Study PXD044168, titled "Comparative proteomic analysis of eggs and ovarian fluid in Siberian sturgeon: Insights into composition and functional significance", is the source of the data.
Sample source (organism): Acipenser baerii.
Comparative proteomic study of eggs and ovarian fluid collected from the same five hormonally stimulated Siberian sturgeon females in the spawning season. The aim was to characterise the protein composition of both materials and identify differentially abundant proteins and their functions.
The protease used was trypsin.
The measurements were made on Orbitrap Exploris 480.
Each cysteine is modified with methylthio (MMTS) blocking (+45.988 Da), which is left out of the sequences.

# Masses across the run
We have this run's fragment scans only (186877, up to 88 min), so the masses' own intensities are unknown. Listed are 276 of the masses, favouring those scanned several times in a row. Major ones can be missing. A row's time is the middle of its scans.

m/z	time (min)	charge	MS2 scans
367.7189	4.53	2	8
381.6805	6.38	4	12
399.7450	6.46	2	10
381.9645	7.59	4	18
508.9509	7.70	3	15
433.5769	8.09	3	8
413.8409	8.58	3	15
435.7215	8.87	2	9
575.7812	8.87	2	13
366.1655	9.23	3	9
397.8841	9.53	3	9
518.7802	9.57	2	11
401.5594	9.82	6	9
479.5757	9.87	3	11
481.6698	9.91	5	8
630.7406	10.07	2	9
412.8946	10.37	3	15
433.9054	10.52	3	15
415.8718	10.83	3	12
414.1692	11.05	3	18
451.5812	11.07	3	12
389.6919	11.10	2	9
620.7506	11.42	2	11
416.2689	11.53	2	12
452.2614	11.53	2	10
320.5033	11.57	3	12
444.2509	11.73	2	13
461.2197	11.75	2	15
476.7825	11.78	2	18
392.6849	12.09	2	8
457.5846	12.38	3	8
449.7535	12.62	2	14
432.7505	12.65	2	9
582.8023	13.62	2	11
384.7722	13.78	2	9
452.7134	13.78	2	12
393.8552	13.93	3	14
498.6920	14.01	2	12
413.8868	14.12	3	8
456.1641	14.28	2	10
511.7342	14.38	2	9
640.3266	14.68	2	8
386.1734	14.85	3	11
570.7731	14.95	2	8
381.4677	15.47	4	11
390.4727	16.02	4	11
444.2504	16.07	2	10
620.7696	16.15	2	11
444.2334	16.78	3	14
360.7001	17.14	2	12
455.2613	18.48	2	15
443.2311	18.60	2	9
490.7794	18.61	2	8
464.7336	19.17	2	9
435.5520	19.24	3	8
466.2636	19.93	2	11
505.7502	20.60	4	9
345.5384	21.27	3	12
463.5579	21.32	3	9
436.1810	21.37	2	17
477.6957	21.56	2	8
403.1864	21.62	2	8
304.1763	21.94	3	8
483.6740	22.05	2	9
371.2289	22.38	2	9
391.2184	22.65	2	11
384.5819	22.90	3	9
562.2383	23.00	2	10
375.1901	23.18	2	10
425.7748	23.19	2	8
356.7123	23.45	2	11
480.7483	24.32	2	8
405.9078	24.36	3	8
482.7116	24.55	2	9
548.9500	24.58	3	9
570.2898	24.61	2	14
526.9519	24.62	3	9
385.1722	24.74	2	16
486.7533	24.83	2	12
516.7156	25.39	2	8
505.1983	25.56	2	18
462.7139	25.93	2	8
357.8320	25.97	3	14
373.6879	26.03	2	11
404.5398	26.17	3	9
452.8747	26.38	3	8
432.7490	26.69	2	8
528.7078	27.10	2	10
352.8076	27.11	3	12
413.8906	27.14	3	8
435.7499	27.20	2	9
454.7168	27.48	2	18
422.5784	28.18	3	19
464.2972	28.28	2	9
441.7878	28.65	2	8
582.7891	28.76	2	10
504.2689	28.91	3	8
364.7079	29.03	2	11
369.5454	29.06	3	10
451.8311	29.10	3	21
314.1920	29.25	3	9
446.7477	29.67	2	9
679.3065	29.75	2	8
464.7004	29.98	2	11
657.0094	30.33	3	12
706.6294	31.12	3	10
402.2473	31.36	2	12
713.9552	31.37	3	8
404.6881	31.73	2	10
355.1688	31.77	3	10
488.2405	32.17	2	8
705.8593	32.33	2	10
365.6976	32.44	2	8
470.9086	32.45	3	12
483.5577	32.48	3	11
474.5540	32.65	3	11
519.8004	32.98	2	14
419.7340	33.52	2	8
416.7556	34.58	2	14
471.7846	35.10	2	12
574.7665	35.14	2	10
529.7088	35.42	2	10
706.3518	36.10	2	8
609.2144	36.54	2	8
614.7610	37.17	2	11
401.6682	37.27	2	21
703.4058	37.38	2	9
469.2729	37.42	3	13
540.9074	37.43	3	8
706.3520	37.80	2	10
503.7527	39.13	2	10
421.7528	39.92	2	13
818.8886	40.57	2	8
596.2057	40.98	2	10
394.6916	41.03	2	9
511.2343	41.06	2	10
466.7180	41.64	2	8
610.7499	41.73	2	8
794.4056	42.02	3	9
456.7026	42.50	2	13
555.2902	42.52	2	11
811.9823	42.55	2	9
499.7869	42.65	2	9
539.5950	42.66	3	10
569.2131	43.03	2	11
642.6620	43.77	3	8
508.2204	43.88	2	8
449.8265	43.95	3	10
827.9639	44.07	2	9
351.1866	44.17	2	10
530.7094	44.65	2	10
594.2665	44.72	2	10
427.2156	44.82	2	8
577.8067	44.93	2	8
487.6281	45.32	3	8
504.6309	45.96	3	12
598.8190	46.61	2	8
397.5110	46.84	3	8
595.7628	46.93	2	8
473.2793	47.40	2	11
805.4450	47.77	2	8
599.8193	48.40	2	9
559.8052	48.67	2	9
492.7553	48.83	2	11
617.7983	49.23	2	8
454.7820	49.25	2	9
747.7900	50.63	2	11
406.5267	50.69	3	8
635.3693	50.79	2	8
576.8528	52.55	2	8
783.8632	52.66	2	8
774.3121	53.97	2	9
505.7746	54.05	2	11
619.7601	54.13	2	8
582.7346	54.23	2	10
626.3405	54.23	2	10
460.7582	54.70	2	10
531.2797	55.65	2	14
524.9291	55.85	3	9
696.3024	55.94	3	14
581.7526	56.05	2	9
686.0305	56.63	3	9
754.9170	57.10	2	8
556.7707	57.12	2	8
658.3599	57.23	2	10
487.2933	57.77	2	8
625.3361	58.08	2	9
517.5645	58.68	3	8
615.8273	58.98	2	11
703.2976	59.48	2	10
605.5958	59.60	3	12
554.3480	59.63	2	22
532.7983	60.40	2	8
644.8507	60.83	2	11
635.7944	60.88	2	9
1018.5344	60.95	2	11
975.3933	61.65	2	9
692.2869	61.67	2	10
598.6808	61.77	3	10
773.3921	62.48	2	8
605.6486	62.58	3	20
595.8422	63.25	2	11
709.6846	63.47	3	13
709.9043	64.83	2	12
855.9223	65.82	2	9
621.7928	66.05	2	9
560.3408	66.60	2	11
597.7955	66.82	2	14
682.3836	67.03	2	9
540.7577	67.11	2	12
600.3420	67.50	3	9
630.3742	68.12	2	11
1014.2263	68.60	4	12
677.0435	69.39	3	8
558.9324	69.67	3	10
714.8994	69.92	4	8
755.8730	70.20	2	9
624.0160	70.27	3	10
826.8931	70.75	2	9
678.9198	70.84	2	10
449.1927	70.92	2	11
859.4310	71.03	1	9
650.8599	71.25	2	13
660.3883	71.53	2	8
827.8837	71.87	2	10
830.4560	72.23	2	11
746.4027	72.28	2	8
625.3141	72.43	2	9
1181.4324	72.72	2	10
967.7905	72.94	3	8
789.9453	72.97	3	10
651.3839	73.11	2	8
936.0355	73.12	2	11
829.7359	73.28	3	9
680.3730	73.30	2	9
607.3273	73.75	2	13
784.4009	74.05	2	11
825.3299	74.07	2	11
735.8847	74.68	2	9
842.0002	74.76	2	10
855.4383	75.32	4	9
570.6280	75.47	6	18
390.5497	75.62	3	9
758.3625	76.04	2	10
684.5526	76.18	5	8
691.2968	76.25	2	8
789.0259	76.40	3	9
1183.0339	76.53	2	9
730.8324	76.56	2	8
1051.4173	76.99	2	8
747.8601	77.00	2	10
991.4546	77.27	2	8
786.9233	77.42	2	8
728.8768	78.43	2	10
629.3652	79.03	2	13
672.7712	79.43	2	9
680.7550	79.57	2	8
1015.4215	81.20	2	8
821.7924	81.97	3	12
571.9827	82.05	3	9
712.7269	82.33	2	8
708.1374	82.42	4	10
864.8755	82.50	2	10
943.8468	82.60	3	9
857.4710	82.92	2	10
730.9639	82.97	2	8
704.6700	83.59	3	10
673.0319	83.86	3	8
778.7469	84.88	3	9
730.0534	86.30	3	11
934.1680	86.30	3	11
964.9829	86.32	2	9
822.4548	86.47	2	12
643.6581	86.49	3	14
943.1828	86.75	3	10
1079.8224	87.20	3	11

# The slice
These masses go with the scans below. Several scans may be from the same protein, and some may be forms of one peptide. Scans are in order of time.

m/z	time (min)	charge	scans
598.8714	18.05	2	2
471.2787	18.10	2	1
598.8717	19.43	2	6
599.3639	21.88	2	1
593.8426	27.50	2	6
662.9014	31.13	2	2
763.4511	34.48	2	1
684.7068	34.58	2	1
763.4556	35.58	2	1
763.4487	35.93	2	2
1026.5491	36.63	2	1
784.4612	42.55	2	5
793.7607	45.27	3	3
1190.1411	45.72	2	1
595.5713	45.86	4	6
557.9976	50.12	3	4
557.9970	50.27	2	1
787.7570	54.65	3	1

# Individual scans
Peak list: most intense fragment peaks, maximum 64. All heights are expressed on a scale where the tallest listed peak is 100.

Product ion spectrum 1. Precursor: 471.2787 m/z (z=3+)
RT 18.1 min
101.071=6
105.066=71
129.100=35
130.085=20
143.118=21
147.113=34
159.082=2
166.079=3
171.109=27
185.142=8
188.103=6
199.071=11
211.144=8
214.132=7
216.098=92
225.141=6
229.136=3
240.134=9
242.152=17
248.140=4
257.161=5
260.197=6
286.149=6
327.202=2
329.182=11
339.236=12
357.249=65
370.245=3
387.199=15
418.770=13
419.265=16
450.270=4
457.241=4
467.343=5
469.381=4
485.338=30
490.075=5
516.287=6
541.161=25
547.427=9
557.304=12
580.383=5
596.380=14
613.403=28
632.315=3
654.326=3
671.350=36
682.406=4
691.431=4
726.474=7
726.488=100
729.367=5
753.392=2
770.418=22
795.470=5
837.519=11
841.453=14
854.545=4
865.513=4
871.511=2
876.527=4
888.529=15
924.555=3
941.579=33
Likeliest peptide: SQALASQLQKPIK (prob. 98%)
Protein: Vitellogenin-like (AOXY_G13922, A0AAD8G1Q3, Acipenser oxyrinchus)
Fragment assignments: 101.071 Q immonium; 130.085 y1-NH3; 147.113 y1; 188.103 a2; 199.071 b2-NH3; 211.144 int PI; 216.098 b2; 257.161 int QK; 260.197 y2; 329.182 int SQL; 357.249 y3; 370.245 int LQK; 419.265 y7-NH3++; 457.241 int SQLQ; 596.380 y5-NH3; 613.403 y5; 726.488 y6; 837.519 y7-NH3; 854.545 y7; 924.555 y8-NH3; 941.579 y8

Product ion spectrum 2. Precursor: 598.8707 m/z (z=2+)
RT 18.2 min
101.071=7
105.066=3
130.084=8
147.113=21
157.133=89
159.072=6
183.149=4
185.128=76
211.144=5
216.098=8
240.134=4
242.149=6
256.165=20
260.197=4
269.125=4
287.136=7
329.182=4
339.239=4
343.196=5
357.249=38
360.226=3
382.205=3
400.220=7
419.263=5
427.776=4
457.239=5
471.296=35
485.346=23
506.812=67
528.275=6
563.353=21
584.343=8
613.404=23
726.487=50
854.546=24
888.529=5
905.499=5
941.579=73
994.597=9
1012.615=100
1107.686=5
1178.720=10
Compared with scan 1, this peptide measures about 215.09 Da lighter. Recurring here: that scan's y1, y2, y3, y5, y6, y7 and y8.
Likeliest peptide: ALASQLQKPIK (prob. 99%)
Protein: Vitellogenin-like (AOXY_G13922, A0AAD8G1Q3, Acipenser oxyrinchus)
Fragment assignments: 101.071 Q immonium; 147.113 y1; 157.133 a2; 183.149 int PI-CO; 185.128 b2; 211.144 int PI; 216.098 int SQ; 242.149 int QL; 256.165 b3; 260.197 y2; 269.125 int ASQ-H2O; 287.136 int ASQ; 329.182 int SQL; 339.239 y3-H2O; 343.196 b4; 357.249 y3; 400.220 int LASQ; 419.263 y7-NH3++; 427.776 y7++; 457.239 int SQLQ; 471.296 y8++; 485.346 y4; 506.812 y9++; 563.353 y10++; 584.343 b6; 613.404 y5; 726.487 y6; 854.546 y7; 941.579 y8; 994.597 y9-H2O; 1012.615 y9; 1107.686 y10-H2O

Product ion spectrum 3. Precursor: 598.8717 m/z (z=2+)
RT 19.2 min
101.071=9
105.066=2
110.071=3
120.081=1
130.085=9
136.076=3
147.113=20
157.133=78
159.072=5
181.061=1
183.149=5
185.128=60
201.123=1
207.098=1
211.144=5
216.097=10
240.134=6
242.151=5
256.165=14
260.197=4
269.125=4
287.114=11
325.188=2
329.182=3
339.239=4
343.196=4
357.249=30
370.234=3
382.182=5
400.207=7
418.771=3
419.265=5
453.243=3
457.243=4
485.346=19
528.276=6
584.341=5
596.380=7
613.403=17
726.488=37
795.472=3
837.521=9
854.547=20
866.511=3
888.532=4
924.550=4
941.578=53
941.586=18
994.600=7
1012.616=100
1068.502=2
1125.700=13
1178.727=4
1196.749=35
Same precursor as scan 2. Recurring here: scan 2's y2, y3, y4, y5, y6, y7, y8 and y9.
Likeliest peptide: ALASQLQKPIK (prob. 99%)
Protein: Vitellogenin-like (AOXY_G13922, A0AAD8G1Q3, Acipenser oxyrinchus)
Fragment assignments: 101.071 Q immonium; 130.085 y1-NH3; 147.113 y1; 157.133 a2; 183.149 int PI-CO; 185.128 b2; 211.144 int PI; 216.097 int SQ; 242.151 int QL; 256.165 b3; 260.197 y2; 325.188 b4-H2O; 329.182 int SQL; 339.239 y3-H2O; 343.196 b4; 357.249 y3; 419.265 y7-NH3++; 453.243 b5-H2O; 457.243 int SQLQ; 485.346 y4; 584.341 b6; 596.380 y5-NH3; 613.403 y5; 726.488 y6; 837.521 y7-NH3; 854.547 y7; 924.550 y8-NH3; 941.578 y8; 994.600 y9-H2O; 1012.616 y9; 1125.700 y10

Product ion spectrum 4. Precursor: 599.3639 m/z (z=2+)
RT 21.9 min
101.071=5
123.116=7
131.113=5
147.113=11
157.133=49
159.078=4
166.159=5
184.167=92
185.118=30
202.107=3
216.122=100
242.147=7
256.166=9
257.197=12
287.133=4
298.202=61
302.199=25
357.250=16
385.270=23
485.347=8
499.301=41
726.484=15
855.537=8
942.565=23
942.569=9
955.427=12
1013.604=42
Relative to scan 3, this peptide measures about 0.98 Da heavier. Recurring here: scan 3's b3, y1, y3, y4 and y6. Shifted by that mass: scan 3's y7 to 855.537, y8 to 942.565, y9 to 1013.604.
Likeliest peptide: ALASQ[+0.9840]LQKPIK (prob. 95%)
Protein: Vitellogenin-like (AOXY_G13922, A0AAD8G1Q3, Acipenser oxyrinchus)
Fragment assignments: 101.071 Q immonium; 147.113 y1; 157.133 a2; 256.166 b3; 357.250 y3; 485.347 y4; 726.484 y6; 855.537 y7; 942.565 y8; 1013.604 y9

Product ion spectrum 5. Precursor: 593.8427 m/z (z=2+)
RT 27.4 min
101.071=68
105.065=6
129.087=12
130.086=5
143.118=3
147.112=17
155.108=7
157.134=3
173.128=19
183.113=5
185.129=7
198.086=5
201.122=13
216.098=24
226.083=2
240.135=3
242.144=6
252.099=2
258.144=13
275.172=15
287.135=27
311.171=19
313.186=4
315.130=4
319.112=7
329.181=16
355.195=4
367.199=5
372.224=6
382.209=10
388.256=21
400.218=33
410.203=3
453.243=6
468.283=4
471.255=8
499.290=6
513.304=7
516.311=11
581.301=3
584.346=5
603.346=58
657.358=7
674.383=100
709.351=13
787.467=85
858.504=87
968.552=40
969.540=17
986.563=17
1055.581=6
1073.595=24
Likeliest peptide: LSQALASQLQK (prob. 99%)
Protein: Vitellogenin-like (AOXY_G13922, A0AAD8G1Q3, Acipenser oxyrinchus)
Fragment assignments: 101.071 Q immonium; 130.086 y1-NH3; 147.112 y1; 157.134 int AL-CO; 173.128 a2; 183.113 b2-H2O; 185.129 int AL; 198.086 int SQ-H2O; 201.122 b2; 216.098 int SQ; 258.144 y2-NH3; 275.172 y2; 287.135 int SQA; 311.171 b3-H2O; 313.186 int QAL; 329.181 b3; 372.224 a4; 382.209 b4-H2O; 388.256 y3; 400.218 b4; 499.290 y4-NH3; 513.304 b5; 516.311 y4; 584.346 b6; 603.346 y5; 657.358 y6-NH3; 674.383 y6; 787.467 y7; 858.504 y8; 968.552 y9-H2O; 969.540 y9-NH3; 986.563 y9; 1055.581 y10-H2O; 1073.595 y10

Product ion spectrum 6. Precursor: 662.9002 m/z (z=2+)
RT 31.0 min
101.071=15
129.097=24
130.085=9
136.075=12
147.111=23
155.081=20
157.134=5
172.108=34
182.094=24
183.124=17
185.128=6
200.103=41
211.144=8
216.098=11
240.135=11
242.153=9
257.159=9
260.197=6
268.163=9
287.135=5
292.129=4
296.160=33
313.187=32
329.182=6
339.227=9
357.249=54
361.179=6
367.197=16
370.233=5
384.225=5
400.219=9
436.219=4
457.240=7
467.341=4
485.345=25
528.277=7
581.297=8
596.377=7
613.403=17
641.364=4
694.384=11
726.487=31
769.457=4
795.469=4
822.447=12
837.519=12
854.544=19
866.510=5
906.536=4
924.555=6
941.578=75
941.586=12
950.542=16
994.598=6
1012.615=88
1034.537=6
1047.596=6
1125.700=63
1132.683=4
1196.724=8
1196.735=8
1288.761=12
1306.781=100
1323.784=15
Against scan 1, this peptide measures about 87.03 Da lighter. Recurring here: scan 1's y1, y2, y3, y5, y6, y7 and y8.
Likeliest peptide: QALASQLQKPIK (prob. 99%)
Protein: Vitellogenin-like (AOXY_G13922, A0AAD8G1Q3, Acipenser oxyrinchus)
Fragment assignments: 101.071 a1; 130.085 y1-NH3; 147.111 y1; 157.134 int AL-CO; 172.108 a2; 182.094 b2-H2O; 185.128 int AL; 200.103 b2; 211.144 int PI; 216.098 int SQ; 257.159 int QK; 260.197 y2; 287.135 int ASQ; 296.160 b3-NH3; 313.187 b3; 329.182 int SQL; 357.249 y3; 367.197 b4-NH3; 384.225 b4; 400.219 int LASQ; 457.240 int SQLQ; 485.345 y4; 596.377 y5-NH3; 613.403 y5; 694.384 b7-H2O; 726.487 y6; 822.447 b8-H2O; 837.519 y7-NH3; 854.544 y7; 924.555 y8-NH3; 941.578 y8; 950.542 b9-H2O; 994.598 y9-H2O; 1012.615 y9; 1047.596 b10-H2O; 1125.700 y10; 1196.735 y11

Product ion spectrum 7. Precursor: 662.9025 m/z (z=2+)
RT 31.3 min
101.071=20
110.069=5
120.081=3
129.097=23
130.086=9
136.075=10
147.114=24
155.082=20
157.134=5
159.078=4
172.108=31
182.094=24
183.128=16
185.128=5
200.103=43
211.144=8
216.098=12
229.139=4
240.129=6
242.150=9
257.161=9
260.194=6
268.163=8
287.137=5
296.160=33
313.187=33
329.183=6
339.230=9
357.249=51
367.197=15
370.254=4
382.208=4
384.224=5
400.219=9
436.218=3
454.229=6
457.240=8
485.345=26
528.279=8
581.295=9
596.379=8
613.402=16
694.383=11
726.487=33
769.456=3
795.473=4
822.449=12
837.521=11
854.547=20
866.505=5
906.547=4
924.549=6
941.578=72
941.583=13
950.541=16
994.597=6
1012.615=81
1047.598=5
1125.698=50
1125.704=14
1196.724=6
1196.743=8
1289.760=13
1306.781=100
Same precursor as scan 6 and at about the same time. The peaks in common include that scan's y4, y5, y6, y7, y8, y9, y10 and y11.
Likeliest peptide: QALASQLQKPIK (prob. 99%)
Protein: Vitellogenin-like (AOXY_G13922, A0AAD8G1Q3, Acipenser oxyrinchus)
Fragment assignments: 101.071 a1; 130.086 y1-NH3; 147.114 y1; 157.134 int AL-CO; 172.108 a2; 182.094 b2-H2O; 185.128 int AL; 200.103 b2; 211.144 int PI; 216.098 int SQ; 242.150 int QL; 257.161 int QK; 260.194 y2; 287.137 int ASQ; 296.160 b3-NH3; 313.187 b3; 329.183 int SQL; 357.249 y3; 367.197 b4-NH3; 384.224 b4; 400.219 int LASQ; 454.229 b5-NH3; 457.240 int SQLQ; 485.345 y4; 596.379 y5-NH3; 613.402 y5; 694.383 b7-H2O; 726.487 y6; 822.449 b8-H2O; 837.521 y7-NH3; 854.547 y7; 924.549 y8-NH3; 941.578 y8; 950.541 b9-H2O; 994.597 y9-H2O; 1012.615 y9; 1047.598 b10-H2O; 1125.698 y10; 1196.743 y11

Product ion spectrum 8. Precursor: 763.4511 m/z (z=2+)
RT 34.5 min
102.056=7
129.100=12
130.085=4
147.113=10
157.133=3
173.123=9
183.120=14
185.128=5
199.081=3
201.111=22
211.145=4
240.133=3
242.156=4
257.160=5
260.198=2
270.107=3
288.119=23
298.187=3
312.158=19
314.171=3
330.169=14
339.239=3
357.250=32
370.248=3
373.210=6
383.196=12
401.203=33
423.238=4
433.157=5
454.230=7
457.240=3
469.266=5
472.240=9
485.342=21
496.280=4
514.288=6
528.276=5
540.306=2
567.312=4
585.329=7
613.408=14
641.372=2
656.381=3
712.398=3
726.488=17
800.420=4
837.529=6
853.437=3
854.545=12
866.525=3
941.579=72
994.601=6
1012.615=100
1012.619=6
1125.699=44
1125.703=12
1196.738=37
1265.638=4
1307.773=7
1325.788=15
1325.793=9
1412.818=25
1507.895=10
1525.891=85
Compared with scan 4, this peptide measures about 328.17 Da heavier. Recurring here: that scan's y1, y3, y4 and y6.
Likeliest peptide: LSQ[+0.9840]ALASQLQKPIK (prob. 99%)
Protein: Vitellogenin-like (AOXY_G13922, A0AAD8G1Q3, Acipenser oxyrinchus)
Fragment assignments: 130.085 y1-NH3; 147.113 y1; 157.133 int AL-CO; 185.128 int AL; 211.145 int PI; 257.160 int QK; 260.198 y2; 270.107 int SQ[+0.9840]A-H2O; 288.119 int SQ[+0.9840]A; 312.158 b3-H2O; 314.171 int Q[+0.9840]AL; 330.169 b3; 339.239 y3-H2O; 357.250 y3; 370.248 int LQK; 373.210 a4; 383.196 b4-H2O; 401.203 b4; 457.240 int SQLQ; 485.342 y4; 496.280 b5-H2O; 514.288 b5; 567.312 b6-H2O; 585.329 b6; 613.408 y5; 726.488 y6; 800.420 b8; 837.529 y7-NH3; 854.545 y7; 941.579 y8; 994.601 y9-H2O; 1012.615 y9; 1125.699 y10; 1196.738 y11; 1307.773 y12-H2O; 1325.788 y12; 1412.818 y13; 1525.891 p

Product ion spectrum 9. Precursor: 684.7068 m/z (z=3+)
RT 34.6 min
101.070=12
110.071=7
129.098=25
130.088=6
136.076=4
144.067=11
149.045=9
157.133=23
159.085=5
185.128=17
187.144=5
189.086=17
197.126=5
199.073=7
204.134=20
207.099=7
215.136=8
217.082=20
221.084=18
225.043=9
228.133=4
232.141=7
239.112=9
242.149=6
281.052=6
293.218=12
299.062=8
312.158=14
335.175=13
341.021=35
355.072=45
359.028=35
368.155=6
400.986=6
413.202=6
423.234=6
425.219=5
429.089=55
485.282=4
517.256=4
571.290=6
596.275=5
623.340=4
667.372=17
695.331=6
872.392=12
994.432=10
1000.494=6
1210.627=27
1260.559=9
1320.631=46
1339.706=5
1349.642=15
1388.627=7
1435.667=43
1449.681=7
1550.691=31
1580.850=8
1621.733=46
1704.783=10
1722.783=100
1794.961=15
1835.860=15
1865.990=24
Likeliest peptide: ALASQLQKPIKFEYSNGR at M+2 (prob. 55%) or ALASQLQ[+0.9840]KPIKFEYSNGR at M+1 (prob. 5%)
The extra dalton could be deamidation or an isotope peak.
Protein: Vitellogenin-like (AOXY_G13922, A0AAD8G1Q3, Acipenser oxyrinchus), if the peptide is right
Fragment assignments (first sequence): 101.070 Q immonium; 136.076 Y immonium; 157.133 a2; 185.128 b2; 232.141 y2; 596.275 y5; 872.392 y7; 1000.494 y8; 1210.627 y10; 1794.961 y15; 1865.990 y16

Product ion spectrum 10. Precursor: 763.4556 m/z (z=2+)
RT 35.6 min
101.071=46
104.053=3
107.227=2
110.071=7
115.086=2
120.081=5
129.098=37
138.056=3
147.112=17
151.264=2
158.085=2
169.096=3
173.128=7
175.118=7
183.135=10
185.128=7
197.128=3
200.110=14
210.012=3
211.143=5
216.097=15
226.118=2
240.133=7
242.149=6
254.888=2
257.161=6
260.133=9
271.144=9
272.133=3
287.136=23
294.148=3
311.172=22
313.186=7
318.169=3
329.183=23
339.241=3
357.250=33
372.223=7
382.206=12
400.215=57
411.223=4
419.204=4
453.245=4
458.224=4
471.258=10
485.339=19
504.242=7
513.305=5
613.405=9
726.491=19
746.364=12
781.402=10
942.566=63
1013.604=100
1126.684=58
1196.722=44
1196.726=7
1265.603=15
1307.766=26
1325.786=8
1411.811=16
Same precursor as scan 8. A modification may sit on another residue here, which would move the fragments between the two sites. Recurring here: scan 8's y1, y3, y4, y5, y6 and y12.
Likeliest peptide: LSQALASQ[+0.9840]LQKPIK (prob. 90%)
Protein: Vitellogenin-like (AOXY_G13922, A0AAD8G1Q3, Acipenser oxyrinchus)
Fragment assignments: 101.071 Q immonium; 147.112 y1; 173.128 a2; 185.128 int AL; 211.143 int PI; 216.097 int SQ; 242.149 int LQ; 257.161 int QK; 287.136 int SQA; 311.172 b3-H2O; 313.186 int QAL; 329.183 b3; 339.241 y3-H2O; 357.250 y3; 372.223 a4; 382.206 b4-H2O; 400.215 b4; 458.224 int SQ[+0.9840]LQ; 485.339 y4; 513.305 b5; 613.405 y5; 726.491 y6; 942.566 y8; 1013.604 y9; 1126.684 y10; 1307.766 y12-H2O; 1325.786 y12

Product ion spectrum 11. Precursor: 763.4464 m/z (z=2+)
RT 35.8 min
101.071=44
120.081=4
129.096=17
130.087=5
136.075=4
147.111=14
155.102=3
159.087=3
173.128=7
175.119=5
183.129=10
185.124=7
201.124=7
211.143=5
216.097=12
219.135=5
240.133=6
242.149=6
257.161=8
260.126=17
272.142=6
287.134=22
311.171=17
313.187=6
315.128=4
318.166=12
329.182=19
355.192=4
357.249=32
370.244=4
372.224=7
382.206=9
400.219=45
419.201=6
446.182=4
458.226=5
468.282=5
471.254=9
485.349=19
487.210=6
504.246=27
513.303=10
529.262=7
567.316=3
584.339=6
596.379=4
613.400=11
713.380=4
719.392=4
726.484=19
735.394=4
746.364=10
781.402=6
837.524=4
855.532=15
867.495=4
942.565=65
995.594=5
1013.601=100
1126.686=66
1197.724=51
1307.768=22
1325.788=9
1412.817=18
The same precursor as scan 8. A modification may sit on another residue here, which would move the fragments between the two sites. Recurring here: that scan's y1, y3, y4, y5, y6, y12 and y13.
Likeliest peptide: LSQALASQ[+0.9840]LQKPIK (prob. 99%)
Protein: Vitellogenin-like (AOXY_G13922, A0AAD8G1Q3, Acipenser oxyrinchus)
Fragment assignments: 101.071 Q immonium; 130.087 y1-NH3; 147.111 y1; 173.128 a2; 201.124 b2; 211.143 int PI; 216.097 int SQ; 242.149 int LQ; 257.161 int QK; 287.134 int SQA; 311.171 b3-H2O; 313.187 int QAL; 329.182 b3; 357.249 y3; 370.244 int LQK; 372.224 a4; 382.206 b4-H2O; 400.219 b4; 458.226 int SQ[+0.9840]LQ; 485.349 y4; 513.303 b5; 567.316 b6-NH3; 584.339 b6; 596.379 y5-NH3; 613.400 y5; 726.484 y6; 855.532 y7; 942.565 y8; 995.594 y9-H2O; 1013.601 y9; 1126.686 y10; 1197.724 y11; 1307.768 y12-H2O; 1325.788 y12; 1412.817 y13

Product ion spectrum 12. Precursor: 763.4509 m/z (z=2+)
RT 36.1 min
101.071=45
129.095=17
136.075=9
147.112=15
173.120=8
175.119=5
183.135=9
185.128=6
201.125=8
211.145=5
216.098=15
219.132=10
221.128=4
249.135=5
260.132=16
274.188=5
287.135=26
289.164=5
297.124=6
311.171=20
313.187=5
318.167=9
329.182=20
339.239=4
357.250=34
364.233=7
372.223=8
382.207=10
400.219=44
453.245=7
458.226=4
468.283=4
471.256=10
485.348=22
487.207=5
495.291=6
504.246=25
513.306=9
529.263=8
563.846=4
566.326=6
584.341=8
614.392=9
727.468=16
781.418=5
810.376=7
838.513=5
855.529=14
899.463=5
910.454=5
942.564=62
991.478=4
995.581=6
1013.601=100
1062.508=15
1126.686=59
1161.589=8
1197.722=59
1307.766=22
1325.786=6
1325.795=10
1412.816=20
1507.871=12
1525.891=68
Same precursor as scan 8, but 2 min later. A modification may sit on another residue here, which would move the fragments between the two sites. Shared peaks include that scan's y1, y3, y4, y12 and y13.
Likeliest peptide: LSQALASQLQ[+0.9840]KPIK (prob. 99%)
Protein: Vitellogenin-like (AOXY_G13922, A0AAD8G1Q3, Acipenser oxyrinchus)
Fragment assignments: 101.071 Q immonium; 147.112 y1; 185.128 int AL; 201.125 b2; 211.145 int PI; 216.098 int SQ; 287.135 int SQA; 311.171 b3-H2O; 313.187 int QAL; 329.182 b3; 339.239 y3-H2O; 357.250 y3; 372.223 a4; 382.207 b4-H2O; 400.219 b4; 458.226 int SQLQ[+0.9840]; 468.283 int LQ[+0.9840]KP; 485.348 y4; 495.291 b5-H2O; 513.306 b5; 563.846 y10++; 566.326 b6-H2O; 584.341 b6; 614.392 y5; 727.468 y6; 781.418 b8-H2O; 838.513 y7-NH3; 855.529 y7; 942.564 y8; 995.581 y9-H2O; 1013.601 y9; 1126.686 y10; 1197.722 y11; 1307.766 y12-H2O; 1325.786 y12; 1412.816 y13; 1525.891 p

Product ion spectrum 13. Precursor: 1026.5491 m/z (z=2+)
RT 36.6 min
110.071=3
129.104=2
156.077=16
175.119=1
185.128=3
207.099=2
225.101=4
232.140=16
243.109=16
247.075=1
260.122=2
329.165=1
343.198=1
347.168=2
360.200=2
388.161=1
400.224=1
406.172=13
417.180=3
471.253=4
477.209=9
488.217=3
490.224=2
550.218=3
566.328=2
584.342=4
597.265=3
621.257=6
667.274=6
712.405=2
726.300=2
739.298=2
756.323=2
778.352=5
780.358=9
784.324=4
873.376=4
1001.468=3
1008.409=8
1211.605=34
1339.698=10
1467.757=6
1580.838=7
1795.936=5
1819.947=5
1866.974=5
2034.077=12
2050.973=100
Likeliest peptide: ALASQLQKPIKFEYSN[+0.9840]GR at M+1 (prob. 75%)
Protein: Vitellogenin-like (AOXY_G13922, A0AAD8G1Q3, Acipenser oxyrinchus), if the peptide is right
Fragment assignments: 175.119 y1; 185.128 b2; 232.140 y2; 343.198 b4; 347.168 y3; 471.253 b5; 566.328 b6-H2O; 584.342 b6; 597.265 y5; 712.405 b7; 726.300 y6; 873.376 y7; 1001.468 y8; 1211.605 y10; 1339.698 y11; 1467.757 y12; 1580.838 y13; 1795.936 y15; 1819.947 b16; 1866.974 y16

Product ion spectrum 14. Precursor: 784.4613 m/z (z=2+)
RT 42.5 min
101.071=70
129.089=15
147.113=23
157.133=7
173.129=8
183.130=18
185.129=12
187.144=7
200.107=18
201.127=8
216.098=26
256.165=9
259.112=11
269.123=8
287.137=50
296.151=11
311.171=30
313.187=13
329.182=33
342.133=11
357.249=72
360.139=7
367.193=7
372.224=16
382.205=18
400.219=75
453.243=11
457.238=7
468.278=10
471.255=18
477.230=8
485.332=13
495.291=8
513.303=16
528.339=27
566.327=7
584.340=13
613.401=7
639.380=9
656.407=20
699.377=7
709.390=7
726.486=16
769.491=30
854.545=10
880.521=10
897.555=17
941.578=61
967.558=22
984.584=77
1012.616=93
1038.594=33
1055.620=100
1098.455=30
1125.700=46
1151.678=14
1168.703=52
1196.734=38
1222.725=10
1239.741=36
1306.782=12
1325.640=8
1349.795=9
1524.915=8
Relative to scan 10, the neutral mass is about 42.01 Da heavier. Recurring here: that scan's b3, b4, b5, y1 and y3. Moved by the same mass: scan 10's y8 to 984.584, y9 to 1055.620, y10 to 1168.703.
Likeliest peptide: LSQALASQLQK[+43.0058]PIK (prob. 90%)
Protein: Vitellogenin-like (AOXY_G13922, A0AAD8G1Q3, Acipenser oxyrinchus)
Fragment assignments: 101.071 Q immonium; 147.113 y1; 157.133 int AL-CO; 173.129 a2; 185.129 int AL; 216.098 int SQ; 256.165 int ALA; 269.123 int SQA-H2O; 287.137 int SQA; 311.171 b3-H2O; 313.187 int QAL; 329.182 b3; 357.249 y3; 372.224 a4; 382.205 b4-H2O; 400.219 b4; 457.238 int SQLQ; 495.291 b5-H2O; 513.303 b5; 566.327 b6-H2O; 584.340 b6; 639.380 y5-NH3; 656.407 y5; 769.491 y6; 880.521 y7-NH3; 897.555 y7; 967.558 y8-NH3; 984.584 y8; 1038.594 y9-NH3; 1055.620 y9; 1151.678 y10-NH3; 1168.703 y10; 1222.725 y11-NH3; 1239.741 y11; 1349.795 y12-H2O

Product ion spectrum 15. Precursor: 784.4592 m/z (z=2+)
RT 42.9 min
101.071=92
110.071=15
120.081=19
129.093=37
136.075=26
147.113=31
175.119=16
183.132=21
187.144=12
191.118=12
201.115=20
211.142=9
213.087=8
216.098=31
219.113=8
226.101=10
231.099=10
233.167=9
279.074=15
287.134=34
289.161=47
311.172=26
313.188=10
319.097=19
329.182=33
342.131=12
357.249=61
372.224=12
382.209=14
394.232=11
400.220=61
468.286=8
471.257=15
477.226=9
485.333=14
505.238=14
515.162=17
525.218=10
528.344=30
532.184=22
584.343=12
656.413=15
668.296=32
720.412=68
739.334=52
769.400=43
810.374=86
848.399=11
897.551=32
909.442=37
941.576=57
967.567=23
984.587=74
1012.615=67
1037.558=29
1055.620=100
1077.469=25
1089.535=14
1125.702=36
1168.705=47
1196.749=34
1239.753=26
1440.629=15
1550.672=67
Same precursor as scan 14 and at about the same time. Recurring here: scan 14's y1, y3, y5, y7, y8, y9, y10 and y11.
Likeliest peptide: LSQALASQLQK[+43.0058]PIK (prob. 90%)
Protein: Vitellogenin-like (AOXY_G13922, A0AAD8G1Q3, Acipenser oxyrinchus)
Fragment assignments: 101.071 Q immonium; 147.113 y1; 287.134 int SQA; 311.172 b3-H2O; 313.188 int QAL; 329.182 b3; 357.249 y3; 372.224 a4; 382.209 b4-H2O; 400.220 b4; 528.344 y4; 584.343 b6; 656.413 y5; 897.551 y7; 967.567 y8-NH3; 984.587 y8; 1055.620 y9; 1168.705 y10; 1239.753 y11

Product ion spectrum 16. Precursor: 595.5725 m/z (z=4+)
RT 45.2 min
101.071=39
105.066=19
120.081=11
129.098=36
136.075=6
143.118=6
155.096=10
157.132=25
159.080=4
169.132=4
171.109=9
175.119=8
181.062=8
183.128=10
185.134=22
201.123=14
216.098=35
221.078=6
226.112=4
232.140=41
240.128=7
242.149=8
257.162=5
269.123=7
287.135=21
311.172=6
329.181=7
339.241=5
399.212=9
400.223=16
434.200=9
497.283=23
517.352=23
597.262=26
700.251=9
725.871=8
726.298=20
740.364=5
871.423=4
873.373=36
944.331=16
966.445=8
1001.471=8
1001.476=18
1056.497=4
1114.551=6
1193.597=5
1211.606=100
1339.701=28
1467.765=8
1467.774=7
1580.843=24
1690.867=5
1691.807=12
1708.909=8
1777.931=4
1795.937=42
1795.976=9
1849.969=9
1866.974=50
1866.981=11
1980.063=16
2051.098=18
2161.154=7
Relative to scan 10, this peptide measures about 853.36 Da heavier. Recurring here: that scan's b3 and b4. Shifted by that mass: that scan's y8 to 1795.937 (y15 here), y9 to 1866.974 (y16 here), y10 to 1980.063 (y17 here).
Likeliest peptide: LSQALASQLQKPIKFEYSN[+0.9840]GR (prob. 99%)
Protein: Vitellogenin-like (AOXY_G13922, A0AAD8G1Q3, Acipenser oxyrinchus)
Fragment assignments: 101.071 Q immonium; 120.081 F immonium; 136.075 Y immonium; 175.119 y1; 201.123 b2; 216.098 int SQ; 232.140 y2; 242.149 int QL; 257.162 int QK; 269.123 int SQA-H2O; 287.135 int SQA; 311.172 b3-H2O; 329.181 b3; 339.241 int KPI; 400.223 b4; 434.200 y4; 597.262 y5; 725.871 y12-NH3++; 726.298 y6; 873.373 y7; 1001.471 y8; 1114.551 y9; 1193.597 y10-H2O; 1211.606 y10; 1339.701 y11; 1467.765 y12; 1580.843 y13; 1708.909 y14; 1777.931 y15-H2O; 1795.937 y15; 1866.974 y16; 1980.063 y17; 2051.098 y18; 2161.154 y19-H2O

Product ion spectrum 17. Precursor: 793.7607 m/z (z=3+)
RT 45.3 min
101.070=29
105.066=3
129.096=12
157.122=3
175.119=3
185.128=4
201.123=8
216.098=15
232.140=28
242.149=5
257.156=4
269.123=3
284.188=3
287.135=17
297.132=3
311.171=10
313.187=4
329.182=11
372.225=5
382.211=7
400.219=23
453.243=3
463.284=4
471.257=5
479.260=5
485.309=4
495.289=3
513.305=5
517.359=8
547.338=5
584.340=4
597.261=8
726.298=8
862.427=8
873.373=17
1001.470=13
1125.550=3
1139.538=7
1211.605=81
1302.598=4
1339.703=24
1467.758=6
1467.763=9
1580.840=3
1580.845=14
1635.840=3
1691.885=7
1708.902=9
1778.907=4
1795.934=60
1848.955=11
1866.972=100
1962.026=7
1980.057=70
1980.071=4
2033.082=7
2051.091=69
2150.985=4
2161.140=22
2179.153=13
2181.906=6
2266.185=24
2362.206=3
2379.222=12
The same neutral mass as scan 16, in a different charge state and at about the same time. Shared peaks include that scan's y11, y12, y13, y14, y15, y16, y17 and y18.
Likeliest peptide: LSQALASQLQKPIKFEYSN[+0.9840]GR (prob. 98%)
Protein: Vitellogenin-like (AOXY_G13922, A0AAD8G1Q3, Acipenser oxyrinchus)
Fragment assignments: 101.070 Q immonium; 175.119 y1; 185.128 int AL; 201.123 b2; 216.098 int SQ; 232.140 y2; 242.149 int QL; 269.123 int SQA-H2O; 287.135 int SQA; 311.171 b3-H2O; 313.187 int QAL; 329.182 b3; 372.225 a4; 382.211 b4-H2O; 400.219 b4; 485.309 a5; 495.289 b5-H2O; 513.305 b5; 584.340 b6; 597.261 y5; 873.373 y7; 1001.470 y8; 1211.605 y10; 1339.703 y11; 1467.758 y12; 1580.845 y13; 1691.885 y14-NH3; 1708.902 y14; 1778.907 y15-NH3; 1795.934 y15; 1848.955 y16-H2O; 1866.972 y16; 1980.057 y17; 2051.091 y18; 2161.140 y19-H2O; 2179.153 y19; 2266.185 y20

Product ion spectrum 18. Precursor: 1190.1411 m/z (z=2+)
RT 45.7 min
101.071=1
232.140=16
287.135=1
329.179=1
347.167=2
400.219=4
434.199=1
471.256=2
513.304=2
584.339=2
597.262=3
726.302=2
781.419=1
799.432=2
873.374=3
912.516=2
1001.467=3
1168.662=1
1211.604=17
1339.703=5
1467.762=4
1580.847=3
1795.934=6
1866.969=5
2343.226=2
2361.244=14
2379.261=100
The same neutral mass as scan 16, in a different charge state. The peaks in common include scan 16's y7, y8, y10, y11, y12, y13, y15 and y16.
Likeliest peptide: LSQALASQLQKPIKFEYSN[+0.9840]GR (prob. 99%)
Protein: Vitellogenin-like (AOXY_G13922, A0AAD8G1Q3, Acipenser oxyrinchus)
Fragment assignments: 101.071 Q immonium; 232.140 y2; 287.135 int SQA; 329.179 b3; 347.167 y3; 400.219 b4; 434.199 y4; 513.304 b5; 584.339 b6; 597.262 y5; 726.302 y6; 781.419 b8-H2O; 799.432 b8; 873.374 y7; 912.516 b9; 1001.467 y8; 1168.662 b11; 1211.604 y10; 1339.703 y11; 1467.762 y12; 1580.847 y13; 1795.934 y15; 1866.969 y16; 2379.261 p

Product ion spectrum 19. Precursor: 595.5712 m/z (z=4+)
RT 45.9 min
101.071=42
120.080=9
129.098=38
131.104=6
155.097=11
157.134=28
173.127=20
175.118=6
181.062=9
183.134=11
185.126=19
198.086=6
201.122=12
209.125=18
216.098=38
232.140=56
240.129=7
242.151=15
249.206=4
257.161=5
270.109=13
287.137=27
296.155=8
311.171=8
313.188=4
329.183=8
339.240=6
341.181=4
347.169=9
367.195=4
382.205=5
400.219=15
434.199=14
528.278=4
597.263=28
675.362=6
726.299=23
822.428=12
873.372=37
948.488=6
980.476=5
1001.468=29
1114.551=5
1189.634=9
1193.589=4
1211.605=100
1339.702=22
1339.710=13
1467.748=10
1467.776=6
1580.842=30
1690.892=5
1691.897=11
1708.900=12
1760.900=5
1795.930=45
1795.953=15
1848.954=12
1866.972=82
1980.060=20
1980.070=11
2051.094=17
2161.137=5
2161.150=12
Same neutral mass as scan 17, at another charge. The peaks in common include that scan's y11, y12, y13, y14, y15, y16, y17 and y18.
Likeliest peptide: LSQALASQLQKPIKFEYSN[+0.9840]GR (prob. 99%)
Protein: Vitellogenin-like (AOXY_G13922, A0AAD8G1Q3, Acipenser oxyrinchus)
Fragment assignments: 101.071 Q immonium; 120.080 F immonium; 157.134 int AL-CO; 173.127 a2; 175.118 y1; 185.126 int AL; 198.086 int SQ-H2O; 201.122 b2; 216.098 int SQ; 232.140 y2; 242.151 int QL; 257.161 int QK; 287.137 int SQA; 311.171 b3-H2O; 313.188 int QAL; 329.183 b3; 339.240 int KPI; 347.169 y3; 382.205 b4-H2O; 400.219 b4; 434.199 y4; 597.263 y5; 726.299 y6; 873.372 y7; 1001.468 y8; 1114.551 y9; 1193.589 y10-H2O; 1211.605 y10; 1339.702 y11; 1467.748 y12; 1580.842 y13; 1690.892 y14-H2O; 1708.900 y14; 1795.930 y15; 1848.954 y16-H2O; 1866.972 y16; 1980.060 y17; 2051.094 y18; 2161.137 y19-H2O

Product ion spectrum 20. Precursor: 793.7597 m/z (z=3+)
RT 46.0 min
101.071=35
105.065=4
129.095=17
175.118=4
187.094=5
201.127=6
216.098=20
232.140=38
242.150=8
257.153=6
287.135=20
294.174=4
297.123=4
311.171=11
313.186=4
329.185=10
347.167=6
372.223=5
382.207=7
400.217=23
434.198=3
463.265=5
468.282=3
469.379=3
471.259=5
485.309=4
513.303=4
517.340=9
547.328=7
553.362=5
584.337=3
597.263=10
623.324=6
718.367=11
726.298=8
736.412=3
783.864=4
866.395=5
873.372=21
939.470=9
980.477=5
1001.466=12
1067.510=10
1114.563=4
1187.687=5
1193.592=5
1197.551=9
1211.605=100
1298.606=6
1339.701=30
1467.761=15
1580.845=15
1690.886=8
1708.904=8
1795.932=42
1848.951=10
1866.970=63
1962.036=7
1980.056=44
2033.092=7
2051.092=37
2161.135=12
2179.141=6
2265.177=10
Same neutral mass as scan 19, in a different charge state and at about the same time. Recurring here: scan 19's y11, y12, y13, y14, y15, y16, y17 and y18.
Likeliest peptide: LSQALASQLQKPIKFEYSN[+0.9840]GR (prob. 99%)
Protein: Vitellogenin-like (AOXY_G13922, A0AAD8G1Q3, Acipenser oxyrinchus)
Fragment assignments: 101.071 Q immonium; 175.118 y1; 216.098 int SQ; 232.140 y2; 242.150 int QL; 287.135 int SQA; 311.171 b3-H2O; 313.186 int QAL; 329.185 b3; 347.167 y3; 372.223 a4; 382.207 b4-H2O; 400.217 b4; 434.198 y4; 485.309 a5; 513.303 b5; 584.337 b6; 597.263 y5; 726.298 y6; 873.372 y7; 1001.466 y8; 1114.563 y9; 1193.592 y10-H2O; 1211.605 y10; 1339.701 y11; 1467.761 y12; 1580.845 y13; 1690.886 y14-H2O; 1708.904 y14; 1795.932 y15; 1848.951 y16-H2O; 1866.970 y16; 1962.036 y17-H2O; 1980.056 y17; 2033.092 b18; 2051.092 y18; 2161.135 y19-H2O; 2179.141 y19

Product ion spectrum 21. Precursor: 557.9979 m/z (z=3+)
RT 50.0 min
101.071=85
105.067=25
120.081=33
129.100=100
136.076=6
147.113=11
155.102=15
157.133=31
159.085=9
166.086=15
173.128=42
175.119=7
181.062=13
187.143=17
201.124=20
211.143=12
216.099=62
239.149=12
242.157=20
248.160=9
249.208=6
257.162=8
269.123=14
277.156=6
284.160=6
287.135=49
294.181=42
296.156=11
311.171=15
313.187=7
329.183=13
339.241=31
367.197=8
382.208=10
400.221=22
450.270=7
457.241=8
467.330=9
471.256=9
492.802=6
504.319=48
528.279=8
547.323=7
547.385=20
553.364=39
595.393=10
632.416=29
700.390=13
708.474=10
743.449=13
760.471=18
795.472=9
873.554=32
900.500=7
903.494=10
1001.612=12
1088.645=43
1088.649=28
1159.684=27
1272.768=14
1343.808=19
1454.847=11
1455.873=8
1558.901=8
Against scan 5, the neutral mass is about 485.30 Da heavier. Shared peaks include scan 5's b2, b3 and b4. Moved by the same mass: scan 5's y1 to 632.416 (y5 here), y2 to 760.471 (y6 here), y3 to 873.554 (y7 here), y4 to 1001.612 (y8 here), y5 to 1088.645 (y9 here).
Likeliest peptide: LSQALASQLQKPIKF (prob. 99%)
Protein: Vitellogenin-like (AOXY_G13922, A0AAD8G1Q3, Acipenser oxyrinchus)
Fragment assignments: 101.071 Q immonium; 120.081 F immonium; 166.086 y1; 173.128 a2; 201.124 b2; 269.123 int SQA-H2O; 277.156 y2-NH3; 287.135 int SQA; 294.181 y2; 311.171 b3-H2O; 313.187 int QAL; 329.183 b3; 339.241 int KPI; 382.208 b4-H2O; 400.221 b4; 457.241 int SQLQ; 492.802 y8-NH3++; 504.319 y4; 632.416 y5; 743.449 y6-NH3; 760.471 y6; 873.554 y7; 1001.612 y8; 1088.645 y9; 1159.684 y10; 1272.768 y11; 1343.808 y12; 1454.847 y13-NH3; 1558.901 y14

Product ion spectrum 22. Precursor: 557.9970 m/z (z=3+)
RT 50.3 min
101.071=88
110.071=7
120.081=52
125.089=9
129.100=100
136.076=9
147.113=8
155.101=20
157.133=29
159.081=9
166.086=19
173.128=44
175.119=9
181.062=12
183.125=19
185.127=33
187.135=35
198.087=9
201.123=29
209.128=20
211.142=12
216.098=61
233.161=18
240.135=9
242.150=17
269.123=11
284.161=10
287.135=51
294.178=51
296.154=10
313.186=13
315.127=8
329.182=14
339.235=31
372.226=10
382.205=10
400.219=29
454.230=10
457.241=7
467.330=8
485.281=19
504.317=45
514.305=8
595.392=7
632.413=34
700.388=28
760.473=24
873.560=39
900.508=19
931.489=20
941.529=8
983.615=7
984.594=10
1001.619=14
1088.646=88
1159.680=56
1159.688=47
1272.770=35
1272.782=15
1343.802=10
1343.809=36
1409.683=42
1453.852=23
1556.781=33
The same precursor as scan 21 and at about the same time. Recurring here: that scan's y5, y6, y7, y8, y9, y10, y11 and y12.
Likeliest peptide: LSQALASQLQKPIKF (prob. 99%)
Protein: Vitellogenin-like (AOXY_G13922, A0AAD8G1Q3, Acipenser oxyrinchus)
Fragment assignments: 101.071 Q immonium; 120.081 F immonium; 166.086 y1; 173.128 a2; 201.123 b2; 269.123 int SQA-H2O; 287.135 int SQA; 294.178 y2; 313.186 int QAL; 329.182 b3; 372.226 y6-NH3++; 382.205 b4-H2O; 400.219 b4; 457.241 int SQLQ; 504.317 y4; 632.413 y5; 760.473 y6; 873.560 y7; 984.594 y8-NH3; 1001.619 y8; 1088.646 y9; 1159.680 y10; 1272.770 y11; 1343.802 y12; 1453.852 y13-H2O

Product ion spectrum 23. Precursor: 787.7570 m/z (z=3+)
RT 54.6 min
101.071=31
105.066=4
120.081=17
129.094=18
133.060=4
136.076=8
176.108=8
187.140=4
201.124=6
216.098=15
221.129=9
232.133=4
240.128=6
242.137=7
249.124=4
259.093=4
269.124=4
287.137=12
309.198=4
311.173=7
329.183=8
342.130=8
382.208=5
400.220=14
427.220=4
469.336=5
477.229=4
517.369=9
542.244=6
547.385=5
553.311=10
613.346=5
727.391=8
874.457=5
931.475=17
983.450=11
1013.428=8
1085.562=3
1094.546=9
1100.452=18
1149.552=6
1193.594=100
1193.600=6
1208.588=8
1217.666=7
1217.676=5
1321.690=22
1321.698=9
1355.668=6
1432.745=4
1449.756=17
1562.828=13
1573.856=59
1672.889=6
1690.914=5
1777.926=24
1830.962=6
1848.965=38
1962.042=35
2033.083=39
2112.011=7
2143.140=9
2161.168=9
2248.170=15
Against scan 19, this peptide measures about 18.01 Da lighter. The peaks in common include that scan's b2, b3 and b4. Moved by the same mass: scan 19's y8 to 983.450, y10 to 1193.594, y11 to 1321.690, y12 to 1449.756, y13 to 1562.828.
Likeliest peptide: LSQALASQLQKPIKFEYSN[-17.0265]GR (prob. 65%)
Protein: Vitellogenin-like (AOXY_G13922, A0AAD8G1Q3, Acipenser oxyrinchus), if the peptide is right
Fragment assignments: 101.071 Q immonium; 120.081 F immonium; 136.076 Y immonium; 201.124 b2; 216.098 int SQ; 269.124 int SQA-H2O; 287.137 int SQA; 311.173 b3-H2O; 329.183 b3; 382.208 b4-H2O; 400.220 b4; 983.450 y8; 1085.562 b20-NH3++; 1193.594 y10; 1321.690 y11; 1449.756 y12; 1562.828 y13; 1672.889 y14-H2O; 1690.914 y14; 1777.926 y15; 1830.962 y16-H2O; 1848.965 y16; 1962.042 y17; 2033.083 b18; 2143.140 y19-H2O; 2161.168 y19; 2248.170 y20

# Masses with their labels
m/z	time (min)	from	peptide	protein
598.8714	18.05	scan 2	ALASQLQKPIK	Vitellogenin-like (A0AAD8G1Q3)
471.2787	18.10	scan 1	SQALASQLQKPIK	Vitellogenin-like (A0AAD8G1Q3)
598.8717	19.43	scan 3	ALASQLQKPIK	Vitellogenin-like (A0AAD8G1Q3)
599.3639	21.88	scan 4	ALASQ[+0.9840]LQKPIK	Vitellogenin-like (A0AAD8G1Q3)
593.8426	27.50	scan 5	LSQALASQLQK	Vitellogenin-like (A0AAD8G1Q3)
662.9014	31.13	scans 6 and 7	QALASQLQKPIK	Vitellogenin-like (A0AAD8G1Q3)
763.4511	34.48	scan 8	LSQ[+0.9840]ALASQLQKPIK	Vitellogenin-like (A0AAD8G1Q3)
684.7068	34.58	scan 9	ALASQLQKPIKFEYSNGR at M+2 (uncertain)	Vitellogenin-like (A0AAD8G1Q3), if the peptide is right
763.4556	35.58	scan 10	LSQALASQ[+0.9840]LQKPIK	Vitellogenin-like (A0AAD8G1Q3)
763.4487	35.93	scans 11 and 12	LSQALASQLQ[+0.9840]KPIK	Vitellogenin-like (A0AAD8G1Q3)
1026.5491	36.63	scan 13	ALASQLQKPIKFEYSN[+0.9840]GR at M+1 (uncertain)	Vitellogenin-like (A0AAD8G1Q3), if the peptide is right
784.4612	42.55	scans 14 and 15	LSQALASQLQK[+43.0058]PIK	Vitellogenin-like (A0AAD8G1Q3)
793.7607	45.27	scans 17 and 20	LSQALASQLQKPIKFEYSN[+0.9840]GR	Vitellogenin-like (A0AAD8G1Q3)
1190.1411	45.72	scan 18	LSQALASQLQKPIKFEYSN[+0.9840]GR	Vitellogenin-like (A0AAD8G1Q3)
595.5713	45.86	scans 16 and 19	LSQALASQLQKPIKFEYSN[+0.9840]GR	Vitellogenin-like (A0AAD8G1Q3)
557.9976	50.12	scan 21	LSQALASQLQKPIKF	Vitellogenin-like (A0AAD8G1Q3)
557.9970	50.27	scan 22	LSQALASQLQKPIKF	Vitellogenin-like (A0AAD8G1Q3)
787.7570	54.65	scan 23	LSQALASQLQKPIKFEYSN[-17.0265]GR (uncertain)	Vitellogenin-like (A0AAD8G1Q3), if the peptide is right

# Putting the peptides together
- Scans 1, 2, 3, 4, 5, 6, 7, 8, 10, 11, 12, 14, 15, 16, 17, 18, 19, 20, 21 and 22: 7 peptides of Vitellogenin-like (AOXY_G13922, A0AAD8G1Q3, Acipenser oxyrinchus). These scans cover residues 95-115 of its 1749 residues. Scans 9, 13 and 23 may belong here too.